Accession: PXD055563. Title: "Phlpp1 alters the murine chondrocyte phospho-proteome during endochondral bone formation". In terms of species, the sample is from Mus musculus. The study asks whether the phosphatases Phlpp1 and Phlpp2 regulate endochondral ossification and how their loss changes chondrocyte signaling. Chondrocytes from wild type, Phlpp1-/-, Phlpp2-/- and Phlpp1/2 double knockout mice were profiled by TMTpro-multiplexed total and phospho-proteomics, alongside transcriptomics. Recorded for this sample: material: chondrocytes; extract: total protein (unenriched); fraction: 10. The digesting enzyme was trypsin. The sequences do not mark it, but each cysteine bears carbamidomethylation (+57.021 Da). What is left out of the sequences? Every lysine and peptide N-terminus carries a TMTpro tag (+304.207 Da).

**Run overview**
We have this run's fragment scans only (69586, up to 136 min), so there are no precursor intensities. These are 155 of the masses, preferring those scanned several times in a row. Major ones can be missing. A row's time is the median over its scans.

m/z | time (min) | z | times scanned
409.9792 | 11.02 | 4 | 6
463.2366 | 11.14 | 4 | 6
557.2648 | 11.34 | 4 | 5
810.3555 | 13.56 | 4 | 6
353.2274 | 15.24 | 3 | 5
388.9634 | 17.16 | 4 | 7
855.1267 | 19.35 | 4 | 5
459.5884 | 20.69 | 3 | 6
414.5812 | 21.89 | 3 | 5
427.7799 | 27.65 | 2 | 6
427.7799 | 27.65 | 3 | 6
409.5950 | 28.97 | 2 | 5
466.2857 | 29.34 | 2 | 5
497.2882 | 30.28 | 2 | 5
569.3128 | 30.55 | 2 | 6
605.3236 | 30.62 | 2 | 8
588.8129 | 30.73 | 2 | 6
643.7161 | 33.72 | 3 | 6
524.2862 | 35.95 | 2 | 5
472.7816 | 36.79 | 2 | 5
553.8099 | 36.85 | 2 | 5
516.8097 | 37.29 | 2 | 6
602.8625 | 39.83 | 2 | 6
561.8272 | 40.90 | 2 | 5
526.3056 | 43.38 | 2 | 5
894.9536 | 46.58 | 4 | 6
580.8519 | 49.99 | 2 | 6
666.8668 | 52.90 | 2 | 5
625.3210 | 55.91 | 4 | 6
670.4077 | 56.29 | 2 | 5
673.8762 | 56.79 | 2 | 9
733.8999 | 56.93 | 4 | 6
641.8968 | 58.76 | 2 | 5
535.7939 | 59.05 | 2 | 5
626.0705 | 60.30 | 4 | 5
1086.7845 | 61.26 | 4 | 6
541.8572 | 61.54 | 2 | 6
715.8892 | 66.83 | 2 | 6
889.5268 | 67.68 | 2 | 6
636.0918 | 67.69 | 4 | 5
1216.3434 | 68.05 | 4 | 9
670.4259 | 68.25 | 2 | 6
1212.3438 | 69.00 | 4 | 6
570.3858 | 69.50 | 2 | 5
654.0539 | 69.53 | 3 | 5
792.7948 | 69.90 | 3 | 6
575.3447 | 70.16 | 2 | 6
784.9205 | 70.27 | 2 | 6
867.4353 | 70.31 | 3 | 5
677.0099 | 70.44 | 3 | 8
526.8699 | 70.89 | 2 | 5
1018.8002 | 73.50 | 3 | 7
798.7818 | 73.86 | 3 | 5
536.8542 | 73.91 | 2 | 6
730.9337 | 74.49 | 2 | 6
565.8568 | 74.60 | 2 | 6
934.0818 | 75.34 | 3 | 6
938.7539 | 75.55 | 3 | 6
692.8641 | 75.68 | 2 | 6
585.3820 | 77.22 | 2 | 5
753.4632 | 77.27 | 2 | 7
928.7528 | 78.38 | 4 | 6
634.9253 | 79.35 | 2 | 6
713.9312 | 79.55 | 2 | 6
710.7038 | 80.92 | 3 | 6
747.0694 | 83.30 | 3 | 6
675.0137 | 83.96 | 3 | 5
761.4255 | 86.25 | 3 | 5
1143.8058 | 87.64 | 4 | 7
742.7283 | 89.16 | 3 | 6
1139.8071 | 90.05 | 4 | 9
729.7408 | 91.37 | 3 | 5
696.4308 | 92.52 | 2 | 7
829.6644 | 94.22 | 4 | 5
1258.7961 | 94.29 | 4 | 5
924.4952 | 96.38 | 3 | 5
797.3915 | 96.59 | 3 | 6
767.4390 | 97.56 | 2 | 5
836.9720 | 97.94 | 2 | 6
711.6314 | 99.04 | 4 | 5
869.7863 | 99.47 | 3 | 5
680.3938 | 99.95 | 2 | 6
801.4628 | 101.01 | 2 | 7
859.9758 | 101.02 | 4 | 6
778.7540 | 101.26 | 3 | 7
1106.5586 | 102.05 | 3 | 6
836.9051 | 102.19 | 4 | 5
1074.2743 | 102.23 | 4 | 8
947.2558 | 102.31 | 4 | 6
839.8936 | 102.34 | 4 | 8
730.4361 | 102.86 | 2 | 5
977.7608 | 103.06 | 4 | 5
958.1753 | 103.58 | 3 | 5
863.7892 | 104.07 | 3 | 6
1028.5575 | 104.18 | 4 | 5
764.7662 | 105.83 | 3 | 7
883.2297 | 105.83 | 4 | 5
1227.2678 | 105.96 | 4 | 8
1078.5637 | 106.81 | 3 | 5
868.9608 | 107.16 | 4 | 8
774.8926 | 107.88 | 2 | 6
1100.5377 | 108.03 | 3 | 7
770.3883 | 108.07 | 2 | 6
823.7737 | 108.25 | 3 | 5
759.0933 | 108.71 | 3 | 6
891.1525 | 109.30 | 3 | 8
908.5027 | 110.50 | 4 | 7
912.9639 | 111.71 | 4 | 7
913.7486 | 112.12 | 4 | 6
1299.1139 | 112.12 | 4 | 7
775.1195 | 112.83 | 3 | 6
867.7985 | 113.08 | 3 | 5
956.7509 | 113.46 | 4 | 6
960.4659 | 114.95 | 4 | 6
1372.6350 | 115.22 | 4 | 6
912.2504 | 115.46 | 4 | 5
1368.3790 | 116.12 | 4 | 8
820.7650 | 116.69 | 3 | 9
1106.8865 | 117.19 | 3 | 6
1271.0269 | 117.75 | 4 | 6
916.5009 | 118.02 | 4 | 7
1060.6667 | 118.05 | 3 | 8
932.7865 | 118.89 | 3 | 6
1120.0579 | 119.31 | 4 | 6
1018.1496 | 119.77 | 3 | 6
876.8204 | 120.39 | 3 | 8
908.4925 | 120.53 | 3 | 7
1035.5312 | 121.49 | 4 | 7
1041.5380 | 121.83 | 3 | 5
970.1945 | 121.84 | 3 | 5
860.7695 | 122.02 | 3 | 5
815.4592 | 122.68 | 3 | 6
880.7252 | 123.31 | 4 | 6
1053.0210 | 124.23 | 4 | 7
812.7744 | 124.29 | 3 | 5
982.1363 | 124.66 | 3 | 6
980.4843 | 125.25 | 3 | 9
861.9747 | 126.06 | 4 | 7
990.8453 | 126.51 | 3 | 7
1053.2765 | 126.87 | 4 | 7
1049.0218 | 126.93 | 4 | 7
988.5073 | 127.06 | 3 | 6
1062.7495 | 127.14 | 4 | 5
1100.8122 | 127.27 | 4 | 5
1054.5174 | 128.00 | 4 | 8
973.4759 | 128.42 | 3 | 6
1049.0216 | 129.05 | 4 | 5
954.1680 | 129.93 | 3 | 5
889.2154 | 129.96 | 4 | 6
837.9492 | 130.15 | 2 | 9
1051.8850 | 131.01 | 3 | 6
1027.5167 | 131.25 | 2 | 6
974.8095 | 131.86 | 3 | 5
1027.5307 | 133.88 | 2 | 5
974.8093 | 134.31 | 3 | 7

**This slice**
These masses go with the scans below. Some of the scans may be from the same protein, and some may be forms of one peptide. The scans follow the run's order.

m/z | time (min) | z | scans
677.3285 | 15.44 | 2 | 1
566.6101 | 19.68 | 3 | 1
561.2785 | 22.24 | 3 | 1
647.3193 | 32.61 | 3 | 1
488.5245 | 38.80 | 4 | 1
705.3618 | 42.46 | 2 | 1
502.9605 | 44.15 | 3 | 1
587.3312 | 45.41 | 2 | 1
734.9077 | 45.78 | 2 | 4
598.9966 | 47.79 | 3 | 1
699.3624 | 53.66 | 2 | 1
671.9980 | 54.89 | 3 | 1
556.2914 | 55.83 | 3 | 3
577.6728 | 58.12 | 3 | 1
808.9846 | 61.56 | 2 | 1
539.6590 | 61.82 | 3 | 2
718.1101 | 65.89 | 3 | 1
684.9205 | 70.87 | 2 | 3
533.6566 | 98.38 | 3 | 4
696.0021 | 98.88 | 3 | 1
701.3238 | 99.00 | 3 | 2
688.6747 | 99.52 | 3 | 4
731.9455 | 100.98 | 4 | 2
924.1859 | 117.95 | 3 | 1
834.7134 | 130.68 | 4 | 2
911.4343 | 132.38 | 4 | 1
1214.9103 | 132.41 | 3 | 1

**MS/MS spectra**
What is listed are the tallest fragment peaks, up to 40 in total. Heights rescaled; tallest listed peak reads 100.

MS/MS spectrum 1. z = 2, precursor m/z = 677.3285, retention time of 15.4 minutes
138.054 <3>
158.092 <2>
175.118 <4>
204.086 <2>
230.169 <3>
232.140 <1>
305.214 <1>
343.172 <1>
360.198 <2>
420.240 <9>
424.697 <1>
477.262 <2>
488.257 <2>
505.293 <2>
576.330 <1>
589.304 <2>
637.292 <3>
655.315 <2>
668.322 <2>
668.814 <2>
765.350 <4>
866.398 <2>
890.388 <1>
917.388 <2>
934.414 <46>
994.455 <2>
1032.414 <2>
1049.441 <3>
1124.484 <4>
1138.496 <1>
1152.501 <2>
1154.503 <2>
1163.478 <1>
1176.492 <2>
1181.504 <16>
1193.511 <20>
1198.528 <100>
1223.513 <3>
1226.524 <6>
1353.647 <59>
Candidate: DGCQTQQGR - 0.99
Annotation:
ion	m/z
y1-NH3+	158.09
y1+	175.12
y2+	232.14
intact tag	305.21
y3-NH3+	343.17
y3+	360.20
b1+	420.24
b2+	477.26
y4+	488.26
y5+	589.30
b3+	637.29
precursor-H2O++	668.32
precursor-NH3++	668.81
b4+	765.35
b5+	866.40
y8-NH3+	917.39
y8+	934.41
b6+	994.46
precursor+	1353.65

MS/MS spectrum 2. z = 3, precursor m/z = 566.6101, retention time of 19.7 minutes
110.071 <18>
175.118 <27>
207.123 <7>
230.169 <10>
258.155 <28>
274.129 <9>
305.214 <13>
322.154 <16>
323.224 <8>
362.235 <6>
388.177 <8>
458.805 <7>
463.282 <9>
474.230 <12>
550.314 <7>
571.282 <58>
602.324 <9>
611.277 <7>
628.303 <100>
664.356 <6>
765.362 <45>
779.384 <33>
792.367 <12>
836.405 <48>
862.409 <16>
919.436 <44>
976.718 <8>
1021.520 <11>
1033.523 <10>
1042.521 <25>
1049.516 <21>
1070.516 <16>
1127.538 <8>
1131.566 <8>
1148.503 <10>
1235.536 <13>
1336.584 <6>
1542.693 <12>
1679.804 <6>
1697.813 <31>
Candidate: GTSGGDGPHGPP[Oxidation]GER - 0.70
Annotation:
ion	m/z
H immonium	110.07
y1+	175.12
intact tag	305.21
b1+	362.24
b2+	463.28
y4+	474.23
b3+	550.31
y5+	571.28
y6-NH3+	611.28
y6+	628.30
b5+	664.36
y7+	765.36
b6+	779.38
b7+	836.41
y8+	862.41
y9+	919.44
a9+	1042.52
b9+	1070.52
b10+	1127.54
y12+	1148.50
y13+	1235.54
y14+	1336.58
precursor+	1697.81

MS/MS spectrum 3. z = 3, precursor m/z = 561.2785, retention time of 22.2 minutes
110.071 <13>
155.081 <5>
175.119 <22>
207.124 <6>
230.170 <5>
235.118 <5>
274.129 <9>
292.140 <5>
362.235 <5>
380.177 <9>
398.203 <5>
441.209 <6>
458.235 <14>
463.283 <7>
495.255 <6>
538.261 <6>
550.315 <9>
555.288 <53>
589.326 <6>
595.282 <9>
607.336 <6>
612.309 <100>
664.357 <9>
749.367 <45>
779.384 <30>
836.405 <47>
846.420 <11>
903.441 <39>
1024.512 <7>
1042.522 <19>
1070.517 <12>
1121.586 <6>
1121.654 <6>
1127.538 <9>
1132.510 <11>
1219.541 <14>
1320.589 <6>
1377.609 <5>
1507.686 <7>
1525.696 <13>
Candidate: GTSGGDGPHGPPGER - 0.99
Annotation:
ion	m/z
H immonium	110.07
internal GP	155.08
y1+	175.12
internal PH-CO	207.12
internal PH	235.12
internal GPH	292.14
b1+	362.24
y4-NH3+	441.21
y4+	458.24
b2+	463.28
y5-NH3+	538.26
b3+	550.32
y5+	555.29
b4-H2O+	589.33
y6-NH3+	595.28
b4+	607.34
y6+	612.31
b5+	664.36
y7+	749.37
b6+	779.38
b7+	836.41
y8+	846.42
y9+	903.44
a9+	1042.52
b9+	1070.52
b10+	1127.54
y12+	1132.51
y13+	1219.54
y14+	1320.59

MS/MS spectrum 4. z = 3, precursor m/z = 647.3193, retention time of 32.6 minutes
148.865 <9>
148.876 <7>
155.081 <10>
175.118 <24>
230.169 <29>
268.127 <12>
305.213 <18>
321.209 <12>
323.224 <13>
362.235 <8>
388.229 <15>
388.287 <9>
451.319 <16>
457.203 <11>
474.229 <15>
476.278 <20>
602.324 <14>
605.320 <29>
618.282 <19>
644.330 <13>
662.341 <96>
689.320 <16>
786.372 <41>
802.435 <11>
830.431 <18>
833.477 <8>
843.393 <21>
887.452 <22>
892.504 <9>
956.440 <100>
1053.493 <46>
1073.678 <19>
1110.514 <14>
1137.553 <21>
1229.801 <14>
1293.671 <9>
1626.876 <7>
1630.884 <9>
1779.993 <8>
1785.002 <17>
Candidate: GNEGPAGPP[Oxidation]GPAGSP[Oxidation]GER - 0.75
Annotation:
ion	m/z
internal GP	155.08
y1+	175.12
internal GPP[Oxidation]	268.13
intact tag	305.21
b1+	362.24
y4-NH3+	457.20
y4+	474.23
b2+	476.28
b3+	605.32
y6+	618.28
b4-H2O+	644.33
b4+	662.34
y7+	689.32
y8+	786.37
a6+	802.44
b6+	830.43
y9+	843.39
b7+	887.45
y10+	956.44
y11+	1053.49
y12+	1110.51
b10-NH3+	1137.55

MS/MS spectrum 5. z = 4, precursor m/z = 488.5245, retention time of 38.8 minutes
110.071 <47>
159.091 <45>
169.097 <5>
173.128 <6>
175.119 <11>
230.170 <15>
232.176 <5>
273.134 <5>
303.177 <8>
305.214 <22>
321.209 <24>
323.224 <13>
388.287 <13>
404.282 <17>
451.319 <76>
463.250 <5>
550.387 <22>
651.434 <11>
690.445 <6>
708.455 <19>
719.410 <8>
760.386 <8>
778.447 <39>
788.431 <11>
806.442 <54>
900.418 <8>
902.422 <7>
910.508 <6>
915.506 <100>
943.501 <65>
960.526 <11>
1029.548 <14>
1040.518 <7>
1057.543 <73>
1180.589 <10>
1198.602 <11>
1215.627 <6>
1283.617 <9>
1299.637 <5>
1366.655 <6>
Candidate: RGGSGSHNWGTVK - 0.99
Annotation:
ion	m/z
H immonium	110.07
W immonium	159.09
intact tag	305.21
y1+	451.32
b7-H2O++	463.25
y2+	550.39
y3+	651.43
y4-H2O+	690.45
y4+	708.46
b5+	719.41
a6+	778.45
b6-H2O+	788.43
b6+	806.44
a7+	915.51
b7+	943.50
a8+	1029.55
b8-NH3+	1040.52
b8+	1057.54
b10-NH3+	1283.62

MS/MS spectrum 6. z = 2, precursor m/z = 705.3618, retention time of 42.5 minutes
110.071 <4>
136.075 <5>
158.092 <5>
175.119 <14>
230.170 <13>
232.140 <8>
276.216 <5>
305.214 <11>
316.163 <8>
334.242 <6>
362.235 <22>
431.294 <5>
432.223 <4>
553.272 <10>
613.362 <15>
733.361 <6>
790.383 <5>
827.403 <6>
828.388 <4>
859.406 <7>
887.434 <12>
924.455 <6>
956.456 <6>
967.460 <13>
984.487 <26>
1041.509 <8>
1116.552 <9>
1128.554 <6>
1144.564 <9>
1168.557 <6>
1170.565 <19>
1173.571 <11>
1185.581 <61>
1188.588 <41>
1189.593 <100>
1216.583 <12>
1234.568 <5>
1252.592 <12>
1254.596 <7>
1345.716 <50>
Candidate: GPPGPM[Oxidation]GYTGR - 0.75; else GPPGP[Oxidation]MGYTGR - 0.20
Too few site-determining ions to place the modification firmly.
Annotation (best match):
ion	m/z
Y immonium	136.08
y1-NH3+	158.09
y1+	175.12
y2+	232.14
intact tag	305.21
y3-NH3+	316.16
a1+	334.24
b1+	362.24
a2+	431.29
y5+	553.27
b4+	613.36
y7-CH4SO+	733.36
y8-CH4SO+	790.38
y9-CH4SO+	887.43
y10-CH4SO+	984.49

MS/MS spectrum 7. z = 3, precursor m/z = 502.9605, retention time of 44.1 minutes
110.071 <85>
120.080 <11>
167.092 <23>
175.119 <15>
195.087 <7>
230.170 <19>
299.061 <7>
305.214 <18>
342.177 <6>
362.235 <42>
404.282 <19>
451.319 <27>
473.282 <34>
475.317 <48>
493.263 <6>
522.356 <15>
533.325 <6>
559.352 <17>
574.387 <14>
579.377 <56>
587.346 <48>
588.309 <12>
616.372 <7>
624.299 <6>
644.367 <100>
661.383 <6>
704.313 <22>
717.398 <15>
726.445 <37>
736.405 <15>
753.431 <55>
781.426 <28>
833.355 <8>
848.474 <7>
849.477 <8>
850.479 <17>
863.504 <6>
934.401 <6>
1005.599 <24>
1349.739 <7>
Candidate: GPQGHFGAK - 0.99
Annotation:
ion	m/z
H immonium	110.07
F immonium	120.08
internal GH-CO	167.09
internal GH	195.09
intact tag	305.21
b1+	362.24
y1+	451.32
b7++	493.26
y2+	522.36
a3+	559.35
y3+	579.38
b3+	587.35
a4+	616.37
b4+	644.37
y4+	726.45
a5+	753.43
b5+	781.43
y5+	863.50

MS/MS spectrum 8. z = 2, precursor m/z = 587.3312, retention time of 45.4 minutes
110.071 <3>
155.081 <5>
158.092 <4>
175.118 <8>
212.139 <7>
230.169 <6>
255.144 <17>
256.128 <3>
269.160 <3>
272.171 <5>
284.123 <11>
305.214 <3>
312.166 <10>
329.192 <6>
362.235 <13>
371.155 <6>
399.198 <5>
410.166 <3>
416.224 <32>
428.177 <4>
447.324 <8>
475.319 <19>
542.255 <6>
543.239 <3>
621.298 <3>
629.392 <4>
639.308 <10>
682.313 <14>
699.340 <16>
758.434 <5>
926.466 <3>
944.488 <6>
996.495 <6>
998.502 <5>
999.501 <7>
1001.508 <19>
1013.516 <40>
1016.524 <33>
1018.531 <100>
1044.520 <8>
Candidate: GLPGESGPR - 0.99
Annotation:
ion	m/z
y1-NH3+	158.09
y1+	175.12
y2-NH3+	255.14
y2+	272.17
internal PGE	284.12
intact tag	305.21
y3-NH3+	312.17
y3+	329.19
b1+	362.24
internal PGES	371.16
y4-NH3+	399.20
y4+	416.22
internal PGESG	428.18
a2+	447.32
b2+	475.32
b4+	629.39
y7-NH3+	682.31
y7+	699.34
b5+	758.43

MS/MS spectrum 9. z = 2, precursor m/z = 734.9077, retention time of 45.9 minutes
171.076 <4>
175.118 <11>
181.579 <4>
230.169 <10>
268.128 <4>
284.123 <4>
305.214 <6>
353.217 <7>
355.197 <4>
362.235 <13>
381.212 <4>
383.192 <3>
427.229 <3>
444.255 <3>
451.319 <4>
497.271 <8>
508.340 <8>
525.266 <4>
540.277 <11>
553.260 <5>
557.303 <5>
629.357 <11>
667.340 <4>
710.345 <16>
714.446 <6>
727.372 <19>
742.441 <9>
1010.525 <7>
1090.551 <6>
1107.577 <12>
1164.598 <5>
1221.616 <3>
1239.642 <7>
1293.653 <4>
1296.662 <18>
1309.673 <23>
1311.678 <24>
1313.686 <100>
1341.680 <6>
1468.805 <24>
Candidate: GPP[Oxidation]GIP[Oxidation]GP[Oxidation]P[Oxidation]GVR - 0.75
Annotation:
ion	m/z
y1+	175.12
internal PP[Oxidation]G	268.13
internal P[Oxidation]GP[Oxidation]	284.12
intact tag	305.21
b1+	362.24
internal PP[Oxidation]GI	381.21
internal P[Oxidation]P[Oxidation]GV	383.19
y4-NH3+	427.23
y4+	444.26
y5-NH3+	540.28
internal P[Oxidation]GP[Oxidation]P[Oxidation]GV	553.26
y5+	557.30
b4+	629.36
y7-NH3+	710.35
a5+	714.45
y7+	727.37
b5+	742.44
y10+	1010.53
y11-NH3+	1090.55
y11+	1107.58
precursor+	1468.81

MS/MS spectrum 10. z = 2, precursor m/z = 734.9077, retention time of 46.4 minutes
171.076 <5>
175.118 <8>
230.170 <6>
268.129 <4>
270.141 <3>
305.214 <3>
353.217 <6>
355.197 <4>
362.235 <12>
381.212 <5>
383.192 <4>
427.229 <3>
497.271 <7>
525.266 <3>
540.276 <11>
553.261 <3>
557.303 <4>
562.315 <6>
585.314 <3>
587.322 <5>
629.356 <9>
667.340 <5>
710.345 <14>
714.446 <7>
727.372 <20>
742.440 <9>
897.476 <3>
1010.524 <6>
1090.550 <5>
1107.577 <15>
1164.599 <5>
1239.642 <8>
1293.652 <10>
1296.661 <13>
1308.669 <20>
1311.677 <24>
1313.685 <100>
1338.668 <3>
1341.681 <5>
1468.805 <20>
Candidate: GPP[Oxidation]GIP[Oxidation]GP[Oxidation]P[Oxidation]GVR - 0.75
Annotation:
ion	m/z
y1+	175.12
internal PP[Oxidation]G	268.13
intact tag	305.21
b1+	362.24
internal PP[Oxidation]GI	381.21
internal P[Oxidation]P[Oxidation]GV	383.19
y4-NH3+	427.23
y5-NH3+	540.28
internal P[Oxidation]GP[Oxidation]P[Oxidation]GV	553.26
y5+	557.30
b4+	629.36
y7-NH3+	710.35
a5+	714.45
y7+	727.37
b5+	742.44
y9+	897.48
y10+	1010.52
y11-NH3+	1090.55
y11+	1107.58
precursor+	1468.81

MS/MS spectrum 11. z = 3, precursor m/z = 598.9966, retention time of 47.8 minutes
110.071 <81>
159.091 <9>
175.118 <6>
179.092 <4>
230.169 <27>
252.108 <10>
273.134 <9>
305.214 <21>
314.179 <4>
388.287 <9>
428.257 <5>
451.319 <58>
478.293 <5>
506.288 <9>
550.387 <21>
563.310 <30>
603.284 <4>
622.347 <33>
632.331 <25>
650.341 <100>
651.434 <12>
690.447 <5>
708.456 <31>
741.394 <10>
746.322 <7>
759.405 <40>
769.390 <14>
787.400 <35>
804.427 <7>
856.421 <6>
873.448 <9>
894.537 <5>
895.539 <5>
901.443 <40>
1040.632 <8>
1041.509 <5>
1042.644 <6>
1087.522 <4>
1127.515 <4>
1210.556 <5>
Compared with scan 5, this peptide measures about 156.10 Da lighter. Recurring here: that scan's y1+, y2+, y3+ and y4+. Moved by the same mass: scan 5's b5+ to 563.31 (b4+ here), b6+ to 650.34 (b5+ here), b7+ to 787.40 (b6+ here), b8+ to 901.44 (b7+ here).
Candidate: GGSGSHNWGTVK - 0.99
Annotation:
ion	m/z
H immonium	110.07
W immonium	159.09
internal HN	252.11
intact tag	305.21
y1+	451.32
a3+	478.29
b3+	506.29
y2+	550.39
b4+	563.31
a5+	622.35
b5-H2O+	632.33
b5+	650.34
y3+	651.43
y4-H2O+	690.45
y4+	708.46
a6+	759.41
b6-H2O+	769.39
b6+	787.40
a7+	873.45
y5+	894.54
y5+ 13C	895.54
b7+	901.44
b8+	1087.52
b9-NH3+	1127.52

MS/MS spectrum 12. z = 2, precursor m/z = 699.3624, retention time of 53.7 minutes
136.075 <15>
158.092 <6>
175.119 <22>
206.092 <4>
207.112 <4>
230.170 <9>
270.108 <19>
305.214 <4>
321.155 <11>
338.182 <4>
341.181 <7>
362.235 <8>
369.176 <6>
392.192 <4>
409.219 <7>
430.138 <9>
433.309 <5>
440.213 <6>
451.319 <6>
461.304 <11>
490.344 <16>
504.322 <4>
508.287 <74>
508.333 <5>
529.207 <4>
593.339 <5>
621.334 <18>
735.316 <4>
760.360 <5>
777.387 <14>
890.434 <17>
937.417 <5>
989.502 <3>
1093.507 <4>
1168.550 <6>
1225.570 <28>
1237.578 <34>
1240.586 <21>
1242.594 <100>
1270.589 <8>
Candidate: GVCPGDVAYR - 0.99
Annotation:
ion	m/z
Y immonium	136.08
y1-NH3+	158.09
y1+	175.12
internal PGD	270.11
intact tag	305.21
y2-NH3+	321.16
y2+	338.18
b1+	362.24
internal PGDV	369.18
y3-NH3+	392.19
y3+	409.22
internal CPGD	430.14
a2+	433.31
internal PGDVA	440.21
b2+	461.30
y4+	508.29
a3+	593.34
b3+	621.33
y7-NH3+	760.36
y7+	777.39
b6+	890.43
y8+	937.42
b7+	989.50

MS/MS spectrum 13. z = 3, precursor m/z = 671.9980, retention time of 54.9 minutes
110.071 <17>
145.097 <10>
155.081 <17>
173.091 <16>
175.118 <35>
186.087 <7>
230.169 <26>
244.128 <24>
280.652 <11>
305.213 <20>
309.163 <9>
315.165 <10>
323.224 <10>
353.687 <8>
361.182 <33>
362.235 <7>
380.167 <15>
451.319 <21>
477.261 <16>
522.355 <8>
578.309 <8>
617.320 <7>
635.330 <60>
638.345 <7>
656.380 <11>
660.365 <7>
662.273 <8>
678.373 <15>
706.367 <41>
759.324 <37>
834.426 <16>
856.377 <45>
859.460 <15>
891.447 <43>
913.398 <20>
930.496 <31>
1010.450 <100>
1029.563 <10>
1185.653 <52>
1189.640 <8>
Candidate: GDTGAQGLPGPPGEDGER - 0.99
Annotation:
ion	m/z
internal PG	155.08
y1+	175.12
internal QG	186.09
intact tag	305.21
y3+	361.18
b1+	362.24
y7++	380.17
b2+	477.26
b3+	578.31
b4-H2O+	617.32
b4+	635.33
y6+	662.27
a5+	678.37
b5+	706.37
y7+	759.32
b6+	834.43
y8+	856.38
b7+	891.45
y9+	913.40
y10+	1010.45

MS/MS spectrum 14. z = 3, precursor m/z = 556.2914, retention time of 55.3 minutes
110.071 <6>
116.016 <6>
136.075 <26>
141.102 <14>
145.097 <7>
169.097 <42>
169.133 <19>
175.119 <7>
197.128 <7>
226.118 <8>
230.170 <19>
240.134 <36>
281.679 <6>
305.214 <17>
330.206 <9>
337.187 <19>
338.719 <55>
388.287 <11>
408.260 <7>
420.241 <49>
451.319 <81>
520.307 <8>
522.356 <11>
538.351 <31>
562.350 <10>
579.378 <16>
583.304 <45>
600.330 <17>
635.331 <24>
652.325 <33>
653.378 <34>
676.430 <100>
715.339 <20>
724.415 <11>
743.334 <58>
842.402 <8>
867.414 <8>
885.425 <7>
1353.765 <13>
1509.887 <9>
Candidate: GSADYSMEAK - 0.99
Annotation:
ion	m/z
Y immonium	136.08
intact tag	305.21
y1+	451.32
b3+	520.31
y2+	522.36
b4+	635.33
b6-H2O+	867.41
b6+	885.43

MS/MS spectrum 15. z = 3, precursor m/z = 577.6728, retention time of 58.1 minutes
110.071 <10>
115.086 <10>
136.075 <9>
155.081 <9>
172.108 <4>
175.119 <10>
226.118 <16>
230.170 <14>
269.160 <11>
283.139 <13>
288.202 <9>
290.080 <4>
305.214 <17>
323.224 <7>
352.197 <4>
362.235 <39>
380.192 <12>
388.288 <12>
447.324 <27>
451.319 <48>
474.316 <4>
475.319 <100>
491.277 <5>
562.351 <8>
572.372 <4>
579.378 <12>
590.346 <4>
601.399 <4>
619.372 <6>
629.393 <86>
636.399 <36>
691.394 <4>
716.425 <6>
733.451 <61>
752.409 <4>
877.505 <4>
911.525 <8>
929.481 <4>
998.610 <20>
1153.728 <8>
Candidate: GLPGPQGSPGQK - 0.99
Annotation:
ion	m/z
internal PG	155.08
internal PQ	226.12
internal GPQ	283.14
intact tag	305.21
b1+	362.24
internal PGPQ	380.19
a2+	447.32
y1+	451.32
b2+	475.32
y2-NH3+	562.35
b3+	572.37
y2+	579.38
a4+	601.40
y3-NH3+	619.37
b4+	629.39
y3+	636.40
y4-NH3+	716.43
y4+	733.45
y6+	877.51
b7+	911.53

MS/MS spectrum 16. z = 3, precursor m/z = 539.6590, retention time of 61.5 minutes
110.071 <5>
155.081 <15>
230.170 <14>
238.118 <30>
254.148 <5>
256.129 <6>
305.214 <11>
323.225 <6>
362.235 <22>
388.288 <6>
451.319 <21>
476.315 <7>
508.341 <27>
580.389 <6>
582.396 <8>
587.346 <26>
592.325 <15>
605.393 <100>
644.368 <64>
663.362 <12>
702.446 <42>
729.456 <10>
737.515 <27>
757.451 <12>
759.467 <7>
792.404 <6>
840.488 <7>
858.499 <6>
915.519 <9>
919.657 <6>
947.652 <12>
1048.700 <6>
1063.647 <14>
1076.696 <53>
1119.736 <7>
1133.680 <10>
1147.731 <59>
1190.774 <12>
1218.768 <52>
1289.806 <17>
Candidate: GPQGLTGPPGK - 0.99
Annotation:
ion	m/z
internal GP	155.08
internal TGP-H2O	238.12
internal TGP	256.13
intact tag	305.21
b1+	362.24
y1+	451.32
y2+	508.34
b3+	587.35
y3+	605.39
b4+	644.37
y4+	702.45
a5+	729.46
b5+	757.45
y5+	759.47
b6-H2O+	840.49
b6+	858.50
b7+	915.52

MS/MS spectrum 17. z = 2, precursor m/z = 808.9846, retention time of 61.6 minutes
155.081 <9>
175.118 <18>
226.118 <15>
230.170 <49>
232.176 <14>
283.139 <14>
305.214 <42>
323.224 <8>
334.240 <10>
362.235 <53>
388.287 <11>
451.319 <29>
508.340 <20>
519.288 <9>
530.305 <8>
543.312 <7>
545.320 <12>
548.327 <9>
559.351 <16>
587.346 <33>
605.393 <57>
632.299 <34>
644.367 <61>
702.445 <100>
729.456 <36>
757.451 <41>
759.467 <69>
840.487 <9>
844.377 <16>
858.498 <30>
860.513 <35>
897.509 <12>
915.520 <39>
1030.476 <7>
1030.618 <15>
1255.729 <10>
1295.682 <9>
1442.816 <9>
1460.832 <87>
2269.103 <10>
The same neutral mass as scan 16, at another charge and at about the same time. Recurring here: scan 16's b5+, b6+, b7+, y1+, y2+, y3+, y4+ and y5+.
Candidate: GPQGLTGPPGK - 0.99
Annotation:
ion	m/z
internal GP	155.08
internal PQ	226.12
internal PQG	283.14
intact tag	305.21
a1+	334.24
b1+	362.24
y1+	451.32
y2+	508.34
a3+	559.35
b3+	587.35
y3+	605.39
b4+	644.37
y4+	702.45
a5+	729.46
b5+	757.45
y5+	759.47
b6-H2O+	840.49
b6+	858.50
y6+	860.51
b7-H2O+	897.51
b7+	915.52
y8+	1030.62
y10+	1255.73

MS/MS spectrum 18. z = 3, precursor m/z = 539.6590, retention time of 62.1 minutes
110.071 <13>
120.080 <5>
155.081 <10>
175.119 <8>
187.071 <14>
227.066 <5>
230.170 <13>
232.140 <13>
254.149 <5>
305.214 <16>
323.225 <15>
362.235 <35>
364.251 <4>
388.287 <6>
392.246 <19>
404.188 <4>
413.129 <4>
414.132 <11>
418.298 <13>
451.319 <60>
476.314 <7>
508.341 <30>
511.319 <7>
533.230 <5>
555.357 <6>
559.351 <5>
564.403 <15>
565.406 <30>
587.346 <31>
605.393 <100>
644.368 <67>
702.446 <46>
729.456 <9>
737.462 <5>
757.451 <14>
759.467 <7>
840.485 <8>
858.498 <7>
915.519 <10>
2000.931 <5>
The same precursor as scan 16. Shared peaks include scan 16's b5+, b6+, b7+, y1+, y2+, y3+, y4+ and y5+.
Candidate: GPQGLTGPPGK - 0.99
Annotation:
ion	m/z
internal GP	155.08
intact tag	305.21
b1+	362.24
y1+	451.32
y2+	508.34
a3+	559.35
b3+	587.35
y3+	605.39
b4+	644.37
y4+	702.45
a5+	729.46
b5+	757.45
y5+	759.47
b6-H2O+	840.49
b6+	858.50
b7+	915.52

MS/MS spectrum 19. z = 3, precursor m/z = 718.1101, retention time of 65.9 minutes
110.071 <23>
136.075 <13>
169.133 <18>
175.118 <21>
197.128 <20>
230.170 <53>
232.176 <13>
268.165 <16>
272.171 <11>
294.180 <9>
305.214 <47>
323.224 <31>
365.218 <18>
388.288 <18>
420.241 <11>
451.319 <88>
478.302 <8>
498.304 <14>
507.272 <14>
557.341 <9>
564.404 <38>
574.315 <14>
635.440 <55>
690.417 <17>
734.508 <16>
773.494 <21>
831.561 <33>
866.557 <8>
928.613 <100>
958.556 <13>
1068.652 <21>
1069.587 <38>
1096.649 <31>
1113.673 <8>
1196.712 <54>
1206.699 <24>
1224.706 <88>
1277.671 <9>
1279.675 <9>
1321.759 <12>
Candidate: KEETQPPVALK - 0.99
Annotation:
ion	m/z
internal PV-CO	169.13
internal PV	197.13
internal PVA	268.17
internal PPV	294.18
intact tag	305.21
internal PPVA	365.22
y1+	451.32
internal PPVAL	478.30
b3++	498.30
y2+	564.40
y3+	635.44
y4+	734.51
y5+	831.56
b2+	866.56
y6+	928.61
a4+	1068.65
b4+	1096.65
a5+	1196.71
b5-H2O+	1206.70
b5+	1224.71
b6+	1321.76

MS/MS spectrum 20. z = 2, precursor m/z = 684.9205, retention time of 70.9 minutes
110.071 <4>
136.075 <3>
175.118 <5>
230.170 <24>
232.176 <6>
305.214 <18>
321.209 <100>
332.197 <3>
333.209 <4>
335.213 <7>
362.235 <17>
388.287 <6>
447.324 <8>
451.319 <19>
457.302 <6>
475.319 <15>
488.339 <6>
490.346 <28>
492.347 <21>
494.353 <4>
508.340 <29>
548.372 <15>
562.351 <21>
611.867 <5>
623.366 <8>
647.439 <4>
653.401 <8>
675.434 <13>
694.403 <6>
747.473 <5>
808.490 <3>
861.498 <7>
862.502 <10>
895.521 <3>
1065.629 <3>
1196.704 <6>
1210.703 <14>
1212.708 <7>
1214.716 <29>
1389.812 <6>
Candidate: GLSLADGK - 0.99
Annotation:
ion	m/z
intact tag	305.21
b1+	362.24
a2+	447.32
y1+	451.32
b2+	475.32
y2+	508.34
b3+	562.35
y3+	623.37
a4+	647.44
b4+	675.43
y4+	694.40
b6+	861.50

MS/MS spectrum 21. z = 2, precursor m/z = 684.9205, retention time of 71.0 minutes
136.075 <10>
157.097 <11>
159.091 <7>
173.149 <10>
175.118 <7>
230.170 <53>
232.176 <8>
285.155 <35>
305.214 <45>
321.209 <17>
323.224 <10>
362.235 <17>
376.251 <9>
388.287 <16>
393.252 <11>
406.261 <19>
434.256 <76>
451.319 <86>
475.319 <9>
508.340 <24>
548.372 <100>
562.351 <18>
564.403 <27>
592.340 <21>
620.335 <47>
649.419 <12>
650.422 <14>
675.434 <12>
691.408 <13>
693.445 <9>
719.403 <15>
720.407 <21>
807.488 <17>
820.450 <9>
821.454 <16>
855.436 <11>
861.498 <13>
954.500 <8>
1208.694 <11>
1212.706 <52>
Same precursor as scan 20 and at about the same time. Recurring here: scan 20's b1+, b2+, b3+, b4+, b6+, y1+ and y2+.
Candidate: GLSLADGK - 0.99
Annotation:
ion	m/z
intact tag	305.21
b1+	362.24
y1+	451.32
b2+	475.32
y2+	508.34
b3+	562.35
b4+	675.43
y5+	807.49
b6+	861.50

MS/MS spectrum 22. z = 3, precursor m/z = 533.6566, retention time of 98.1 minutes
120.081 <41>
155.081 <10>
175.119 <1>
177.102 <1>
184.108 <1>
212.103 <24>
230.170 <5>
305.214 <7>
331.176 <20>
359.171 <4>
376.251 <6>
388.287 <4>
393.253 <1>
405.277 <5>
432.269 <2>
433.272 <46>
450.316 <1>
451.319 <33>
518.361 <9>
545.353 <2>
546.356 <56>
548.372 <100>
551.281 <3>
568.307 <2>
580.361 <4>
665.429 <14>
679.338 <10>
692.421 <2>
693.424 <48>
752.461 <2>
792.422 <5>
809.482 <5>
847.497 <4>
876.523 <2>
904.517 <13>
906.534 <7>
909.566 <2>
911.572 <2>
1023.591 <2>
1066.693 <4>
Candidate: QLFPGGFPK - 0.99
Annotation:
ion	m/z
F immonium	120.08
internal PG	155.08
internal PGG	212.10
intact tag	305.21
internal FPGG	359.17
a1+	405.28
b1+	433.27
y1+	451.32
a2+	518.36
b2+	546.36
y2+	548.37
a3+	665.43
b3+	693.42
y4+	752.46
y5+	809.48
b5+	847.50
a6+	876.52
b6+	904.52
y6+	906.53

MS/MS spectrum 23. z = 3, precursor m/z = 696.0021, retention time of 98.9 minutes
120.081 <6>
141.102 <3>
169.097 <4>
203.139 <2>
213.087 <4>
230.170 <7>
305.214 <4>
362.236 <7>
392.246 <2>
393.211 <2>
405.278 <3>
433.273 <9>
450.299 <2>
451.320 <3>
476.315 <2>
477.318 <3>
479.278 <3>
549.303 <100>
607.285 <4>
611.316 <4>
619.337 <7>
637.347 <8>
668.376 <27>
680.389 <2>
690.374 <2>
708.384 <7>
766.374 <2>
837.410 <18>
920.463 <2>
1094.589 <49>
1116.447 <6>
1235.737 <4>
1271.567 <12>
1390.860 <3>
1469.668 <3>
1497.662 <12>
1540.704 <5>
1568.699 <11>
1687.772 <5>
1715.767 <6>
Candidate: SSASAPDVDDPEAFPALA with a sodium ion in place of a proton (+21.982 Da) (unlocalised) - 0.90
Annotation:
ion	m/z
F immonium	120.08
y2+	203.14
intact tag	305.21
b1+	392.25
b2+	479.28
b4-H2O+	619.34
b4+	637.35
a5+	680.39
b5-H2O+	690.37
b5+	708.38
y8+	837.41
b7+	920.46
a12+	1469.67
b12+	1497.66
a13+	1540.70
b13+	1568.70
a14+	1687.77
b14+	1715.77

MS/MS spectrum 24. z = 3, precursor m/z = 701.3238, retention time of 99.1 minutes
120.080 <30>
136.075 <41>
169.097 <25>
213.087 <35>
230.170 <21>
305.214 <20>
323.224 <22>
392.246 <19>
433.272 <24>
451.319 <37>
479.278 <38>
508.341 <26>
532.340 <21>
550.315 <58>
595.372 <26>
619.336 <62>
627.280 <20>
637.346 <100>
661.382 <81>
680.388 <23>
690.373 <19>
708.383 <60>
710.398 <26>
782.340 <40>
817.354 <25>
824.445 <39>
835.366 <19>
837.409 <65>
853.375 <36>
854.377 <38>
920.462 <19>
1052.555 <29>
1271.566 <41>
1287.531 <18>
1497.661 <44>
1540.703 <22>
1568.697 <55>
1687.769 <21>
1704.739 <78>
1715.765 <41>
Candidate: SSASAPDVDDPEAFPALA and a calcium ion in place of two protons (+37.947 Da), position not fixed by the fragments - 0.40
Annotation:
ion	m/z
F immonium	120.08
intact tag	305.21
b1+	392.25
b2+	479.28
b3+	550.32
b4-H2O+	619.34
b4+	637.35
a5+	680.39
b5-H2O+	690.37
b5+	708.38
y8-H2O+	835.37
y8+	853.38
y8+ 13C	854.38
b7+	920.46

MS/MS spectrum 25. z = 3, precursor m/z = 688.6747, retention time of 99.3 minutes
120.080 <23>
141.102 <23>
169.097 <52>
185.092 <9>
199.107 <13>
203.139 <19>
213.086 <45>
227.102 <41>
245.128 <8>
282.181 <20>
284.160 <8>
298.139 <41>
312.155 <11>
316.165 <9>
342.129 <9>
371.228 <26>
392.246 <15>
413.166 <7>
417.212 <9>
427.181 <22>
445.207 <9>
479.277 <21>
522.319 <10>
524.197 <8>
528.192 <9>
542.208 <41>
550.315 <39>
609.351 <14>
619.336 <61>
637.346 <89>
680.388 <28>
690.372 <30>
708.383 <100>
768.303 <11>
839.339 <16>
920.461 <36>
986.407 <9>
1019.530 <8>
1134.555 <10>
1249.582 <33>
Relative to scan 23, this peptide measures about 21.98 Da lighter. Recurring here: that scan's b1+, b2+, b4+, b5+, b7+ and y2+.
Candidate: SSASAPDVDDPEAFPALA - 0.99
Annotation:
ion	m/z
F immonium	120.08
internal AP-CO	141.10
internal AP	169.10
internal PD-CO	185.09
internal PE-CO	199.11
y2+	203.14
internal PD	213.09
internal PE	227.10
internal FP	245.13
internal PAL	282.18
internal PEA	298.14
internal PDV	312.16
internal AFP	316.17
internal DPE	342.13
y4+	371.23
b1+	392.25
internal DPEA	413.17
internal PDVD	427.18
internal PEAF	445.21
b2+	479.28
a3+	522.32
internal PDVDD	542.21
b3+	550.32
a4+	609.35
b4-H2O+	619.34
b4+	637.35
a5+	680.39
b5-H2O+	690.37
b5+	708.38
b7+	920.46
b8+	1019.53
b9+	1134.56
b10+	1249.58

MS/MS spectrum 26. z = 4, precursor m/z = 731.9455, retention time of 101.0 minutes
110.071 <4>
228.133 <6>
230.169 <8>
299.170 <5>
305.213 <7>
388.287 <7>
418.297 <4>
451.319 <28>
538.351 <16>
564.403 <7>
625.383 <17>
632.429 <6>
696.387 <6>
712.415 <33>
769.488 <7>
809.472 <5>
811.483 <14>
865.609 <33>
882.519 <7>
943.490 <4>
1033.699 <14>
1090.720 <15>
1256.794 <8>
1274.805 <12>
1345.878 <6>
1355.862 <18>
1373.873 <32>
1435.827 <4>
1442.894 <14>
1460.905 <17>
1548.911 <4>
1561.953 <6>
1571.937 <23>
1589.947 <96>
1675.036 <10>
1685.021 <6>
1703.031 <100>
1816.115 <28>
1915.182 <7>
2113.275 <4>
Candidate: unidentified

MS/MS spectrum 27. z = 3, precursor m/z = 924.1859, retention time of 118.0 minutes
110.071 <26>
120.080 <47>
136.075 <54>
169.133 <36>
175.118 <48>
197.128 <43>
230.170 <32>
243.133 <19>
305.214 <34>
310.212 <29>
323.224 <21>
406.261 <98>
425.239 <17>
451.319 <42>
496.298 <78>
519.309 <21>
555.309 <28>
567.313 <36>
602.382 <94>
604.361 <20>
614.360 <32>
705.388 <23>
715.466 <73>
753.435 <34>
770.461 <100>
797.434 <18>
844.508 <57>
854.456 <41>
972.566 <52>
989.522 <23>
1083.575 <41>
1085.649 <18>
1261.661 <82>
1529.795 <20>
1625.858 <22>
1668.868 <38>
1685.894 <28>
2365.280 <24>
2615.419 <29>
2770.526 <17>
Candidate: TPVLEQLPVLDASFADLGAPTRR - 0.90
Annotation:
ion	m/z
F immonium	120.08
internal PV-CO	169.13
y1+	175.12
internal PV	197.13
internal LE	243.13
intact tag	305.21
internal PVL	310.21
b1+	406.26
internal PVLD	425.24
internal PVLEQ	567.31
b3+	602.38
b4+	715.47
y7-NH3+	753.44
y7+	770.46
b5+	844.51
b6+	972.57
b7+	1085.65
y12+	1261.66
y16-NH3+	1668.87
y16+	1685.89
y22+	2365.28
precursor+	2770.53

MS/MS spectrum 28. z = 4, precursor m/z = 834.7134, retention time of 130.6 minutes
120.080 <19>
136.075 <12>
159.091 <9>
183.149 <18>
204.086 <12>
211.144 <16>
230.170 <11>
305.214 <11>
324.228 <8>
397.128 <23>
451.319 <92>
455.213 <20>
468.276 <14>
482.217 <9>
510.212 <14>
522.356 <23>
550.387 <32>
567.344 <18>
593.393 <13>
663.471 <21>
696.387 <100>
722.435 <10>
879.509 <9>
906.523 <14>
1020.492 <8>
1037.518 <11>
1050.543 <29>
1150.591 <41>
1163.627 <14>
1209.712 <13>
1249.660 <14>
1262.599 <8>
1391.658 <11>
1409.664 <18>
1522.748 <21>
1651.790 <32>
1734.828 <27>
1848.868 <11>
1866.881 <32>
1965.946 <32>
Candidate: AVM[Oxidation]DHVSDSFLETNVPLLVLIEAAK - 0.90
Annotation:
ion	m/z
F immonium	120.08
internal PL-CO	183.15
internal PL	211.14
intact tag	305.21
internal PLL	324.23
y1+	451.32
y2+	522.36
y3+	593.39
y4+	722.44
b9+	1262.60
b10-H2O+	1391.66
b10+	1409.66
b11+	1522.75
b12+	1651.79
b13-H2O+	1734.83
b14-H2O+	1848.87
b14+	1866.88
b15+	1965.95

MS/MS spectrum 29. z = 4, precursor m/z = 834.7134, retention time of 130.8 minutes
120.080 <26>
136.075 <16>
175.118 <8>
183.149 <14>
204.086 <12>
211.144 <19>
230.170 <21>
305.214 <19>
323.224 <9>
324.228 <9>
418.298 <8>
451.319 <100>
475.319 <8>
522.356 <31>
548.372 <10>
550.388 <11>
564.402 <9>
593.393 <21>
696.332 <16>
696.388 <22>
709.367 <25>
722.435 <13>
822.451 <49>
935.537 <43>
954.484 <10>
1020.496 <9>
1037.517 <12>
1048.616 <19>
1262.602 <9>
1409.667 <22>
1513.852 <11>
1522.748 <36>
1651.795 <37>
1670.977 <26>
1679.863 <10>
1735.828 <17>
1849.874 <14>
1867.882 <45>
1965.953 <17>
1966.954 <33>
The same precursor as scan 28 and at about the same time. Shared peaks include scan 28's b10+, b11+, b12+, b15+, y1+, y2+, y3+ and y4+.
Candidate: AVM[Oxidation]DHVSDSFLETNVPLLVLIEAAK - 0.80; else AVMDH[Oxidation]VSDSFLETNVPLLVLIEAAK - 0.05
Too few site-determining ions to place the modification firmly.
Annotation (best match):
ion	m/z
F immonium	120.08
internal PL-CO	183.15
internal PL	211.14
intact tag	305.21
internal PLL	324.23
y1+	451.32
b2+	475.32
y2+	522.36
y3+	593.39
b10-H2O++	696.33
y4+	722.44
b9+	1262.60
b10+	1409.67
b11+	1522.75
b12+	1651.80
b15+	1965.95
b15+ 13C	1966.95

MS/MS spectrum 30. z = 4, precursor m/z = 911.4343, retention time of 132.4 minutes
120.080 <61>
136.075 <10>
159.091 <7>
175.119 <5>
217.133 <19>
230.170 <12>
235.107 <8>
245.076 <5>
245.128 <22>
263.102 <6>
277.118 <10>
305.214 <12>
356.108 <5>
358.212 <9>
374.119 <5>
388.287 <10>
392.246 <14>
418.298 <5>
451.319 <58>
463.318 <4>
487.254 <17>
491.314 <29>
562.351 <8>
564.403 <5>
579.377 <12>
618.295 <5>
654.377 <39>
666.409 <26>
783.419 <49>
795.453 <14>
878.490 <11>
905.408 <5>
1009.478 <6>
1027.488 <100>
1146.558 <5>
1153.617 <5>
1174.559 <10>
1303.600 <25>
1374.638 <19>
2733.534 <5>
Candidate: SVYEEDFEAPFLEMSAEFFQM[Oxidation]ESQK - 0.65; else SVYEEDFEAPFLEM[Oxidation]SAEFFQMESQK - 0.30
Too few site-determining ions to place the modification firmly.
Annotation (best match):
ion	m/z
F immonium	120.08
Y immonium	136.08
internal PF-CO	217.13
internal DF-CO	235.11
internal ED	245.08
internal PF	245.13
internal DF	263.10
internal FE	277.12
intact tag	305.21
internal EED-H2O	356.11
internal PFL	358.21
internal EED	374.12
b1+	392.25
y1+	451.32
a2+	463.32
internal PFLE	487.25
b2+	491.31
y2-NH3+	562.35
y2+	579.38
internal PFLEM	618.30
b3+	654.38
y3+	666.41
b4+	783.42
y4+	795.45
y5-CH4SO+	878.49
b6-H2O+	1009.48
b6+	1027.49
a7+	1146.56
y7-CH4SO+	1153.62
b7+	1174.56
b8+	1303.60
b9+	1374.64

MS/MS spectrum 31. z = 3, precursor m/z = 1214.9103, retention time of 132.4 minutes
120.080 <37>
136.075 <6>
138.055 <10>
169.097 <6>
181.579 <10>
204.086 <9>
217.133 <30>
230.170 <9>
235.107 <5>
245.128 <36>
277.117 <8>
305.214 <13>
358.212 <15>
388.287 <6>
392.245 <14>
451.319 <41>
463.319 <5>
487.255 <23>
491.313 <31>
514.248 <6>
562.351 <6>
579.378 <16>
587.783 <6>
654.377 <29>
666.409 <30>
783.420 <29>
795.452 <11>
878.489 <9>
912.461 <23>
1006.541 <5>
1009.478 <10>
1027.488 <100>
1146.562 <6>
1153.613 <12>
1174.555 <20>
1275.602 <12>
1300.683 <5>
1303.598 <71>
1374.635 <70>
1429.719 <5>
Candidate: SVYEEDFEAPFLEMSAEFFQM[Oxidation]ESQK - 0.70; else SVYEEDFEAPFLEM[Oxidation]SAEFFQMESQK - 0.25
Too few site-determining ions to place the modification firmly.
Annotation (best match):
ion	m/z
F immonium	120.08
Y immonium	136.08
internal AP	169.10
internal PF-CO	217.13
internal PF	245.13
internal FE	277.12
intact tag	305.21
internal PFL	358.21
b1+	392.25
y1+	451.32
a2+	463.32
internal PFLE	487.26
b2+	491.31
y2-NH3+	562.35
y2+	579.38
b3+	654.38
y3+	666.41
b4+	783.42
y4+	795.45
y5-CH4SO+	878.49
b5+	912.46
y6-CH4SO+	1006.54
b6-H2O+	1009.48
b6+	1027.49
a7+	1146.56
y7-CH4SO+	1153.61
b7+	1174.56
a8+	1275.60
y8-CH4SO+	1300.68
b8+	1303.60
b9+	1374.64
y9-CH4SO+	1429.72

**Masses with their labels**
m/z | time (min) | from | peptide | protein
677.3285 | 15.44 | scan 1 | DGCQTQQGR | Col11a2
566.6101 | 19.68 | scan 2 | GTSGGDGPHGPP[Oxidation]GER (uncertain) | Col11a2, if the peptide is right
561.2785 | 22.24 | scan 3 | GTSGGDGPHGPPGER | Col11a2
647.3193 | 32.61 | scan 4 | GNEGPAGPP[Oxidation]GPAGSP[Oxidation]GER (uncertain) | Col11a2, if the peptide is right
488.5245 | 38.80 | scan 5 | RGGSGSHNWGTVK | Serbp1
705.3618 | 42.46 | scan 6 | GPPGPM[Oxidation]GYTGR (site uncertain) | Col11a2
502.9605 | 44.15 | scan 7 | GPQGHFGAK | Col11a2
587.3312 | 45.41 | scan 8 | GLPGESGPR | Col11a2
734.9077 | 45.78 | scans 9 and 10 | GPP[Oxidation]GIP[Oxidation]GP[Oxidation]P[Oxidation]GVR (uncertain) | Col11a2, if the peptide is right
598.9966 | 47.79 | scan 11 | GGSGSHNWGTVK | Serbp1
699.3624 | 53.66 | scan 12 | GVCPGDVAYR | Col11a2
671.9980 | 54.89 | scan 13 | GDTGAQGLPGPPGEDGER | Col11a2
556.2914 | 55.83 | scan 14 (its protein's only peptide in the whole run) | GSADYSMEAK | Tle3 (rests on one peptide)
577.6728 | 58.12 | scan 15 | GLPGPQGSPGQK | Col11a2
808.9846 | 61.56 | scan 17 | GPQGLTGPPGK | Col11a2
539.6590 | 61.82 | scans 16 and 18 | GPQGLTGPPGK | Col11a2
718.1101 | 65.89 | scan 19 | KEETQPPVALK | Serbp1
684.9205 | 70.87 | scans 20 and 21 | GLSLADGK | Col11a2
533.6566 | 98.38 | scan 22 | QLFPGGFPK | Col11a2
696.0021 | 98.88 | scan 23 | SSASAPDVDDPEAFPALA and a sodium ion in place of a proton (+21.982 Da), position not fixed by the fragments | Serbp1
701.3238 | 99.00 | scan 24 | SSASAPDVDDPEAFPALA plus a calcium ion in place of two protons (+37.947 Da), site not determined (only a guess) | Serbp1, if the peptide is right
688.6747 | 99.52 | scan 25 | SSASAPDVDDPEAFPALA | Serbp1
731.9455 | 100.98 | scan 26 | unlabelled | -
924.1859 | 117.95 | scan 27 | TPVLEQLPVLDASFADLGAPTRR | Col11a2
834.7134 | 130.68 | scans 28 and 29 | AVM[Oxidation]DHVSDSFLETNVPLLVLIEAAK | Ctnna1
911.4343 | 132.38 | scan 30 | SVYEEDFEAPFLEMSAEFFQM[Oxidation]ESQK (site uncertain) | Cul3
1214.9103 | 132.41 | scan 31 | SVYEEDFEAPFLEMSAEFFQM[Oxidation]ESQK (site uncertain) | Cul3

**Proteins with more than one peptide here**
- Scans 1, 3, 6, 7, 8, 12, 13, 15, 16, 17, 18, 20, 21, 22 and 27: 12 peptides of Collagen alpha-2(XI) chain (Col11a2, Q64739). These scans cover residues 52-61, 74-82, 141-148, 487-497, 523-533, 574-591, 601-609, 862-876, 1132-1140, 1432-1443, 1687-1695 and 1702-1724 of its 1736 residues. Scans 2, 4, 9 and 10 may belong here too.
- Scans 5, 11, 19, 23 and 25: 4 peptides of SERPINE1 mRNA-binding protein 1 (Serbp1, Q9CY58). These scans cover residues 92-102, 216-228 and 390-407 of its 407 residues. Scan 24 may belong here too.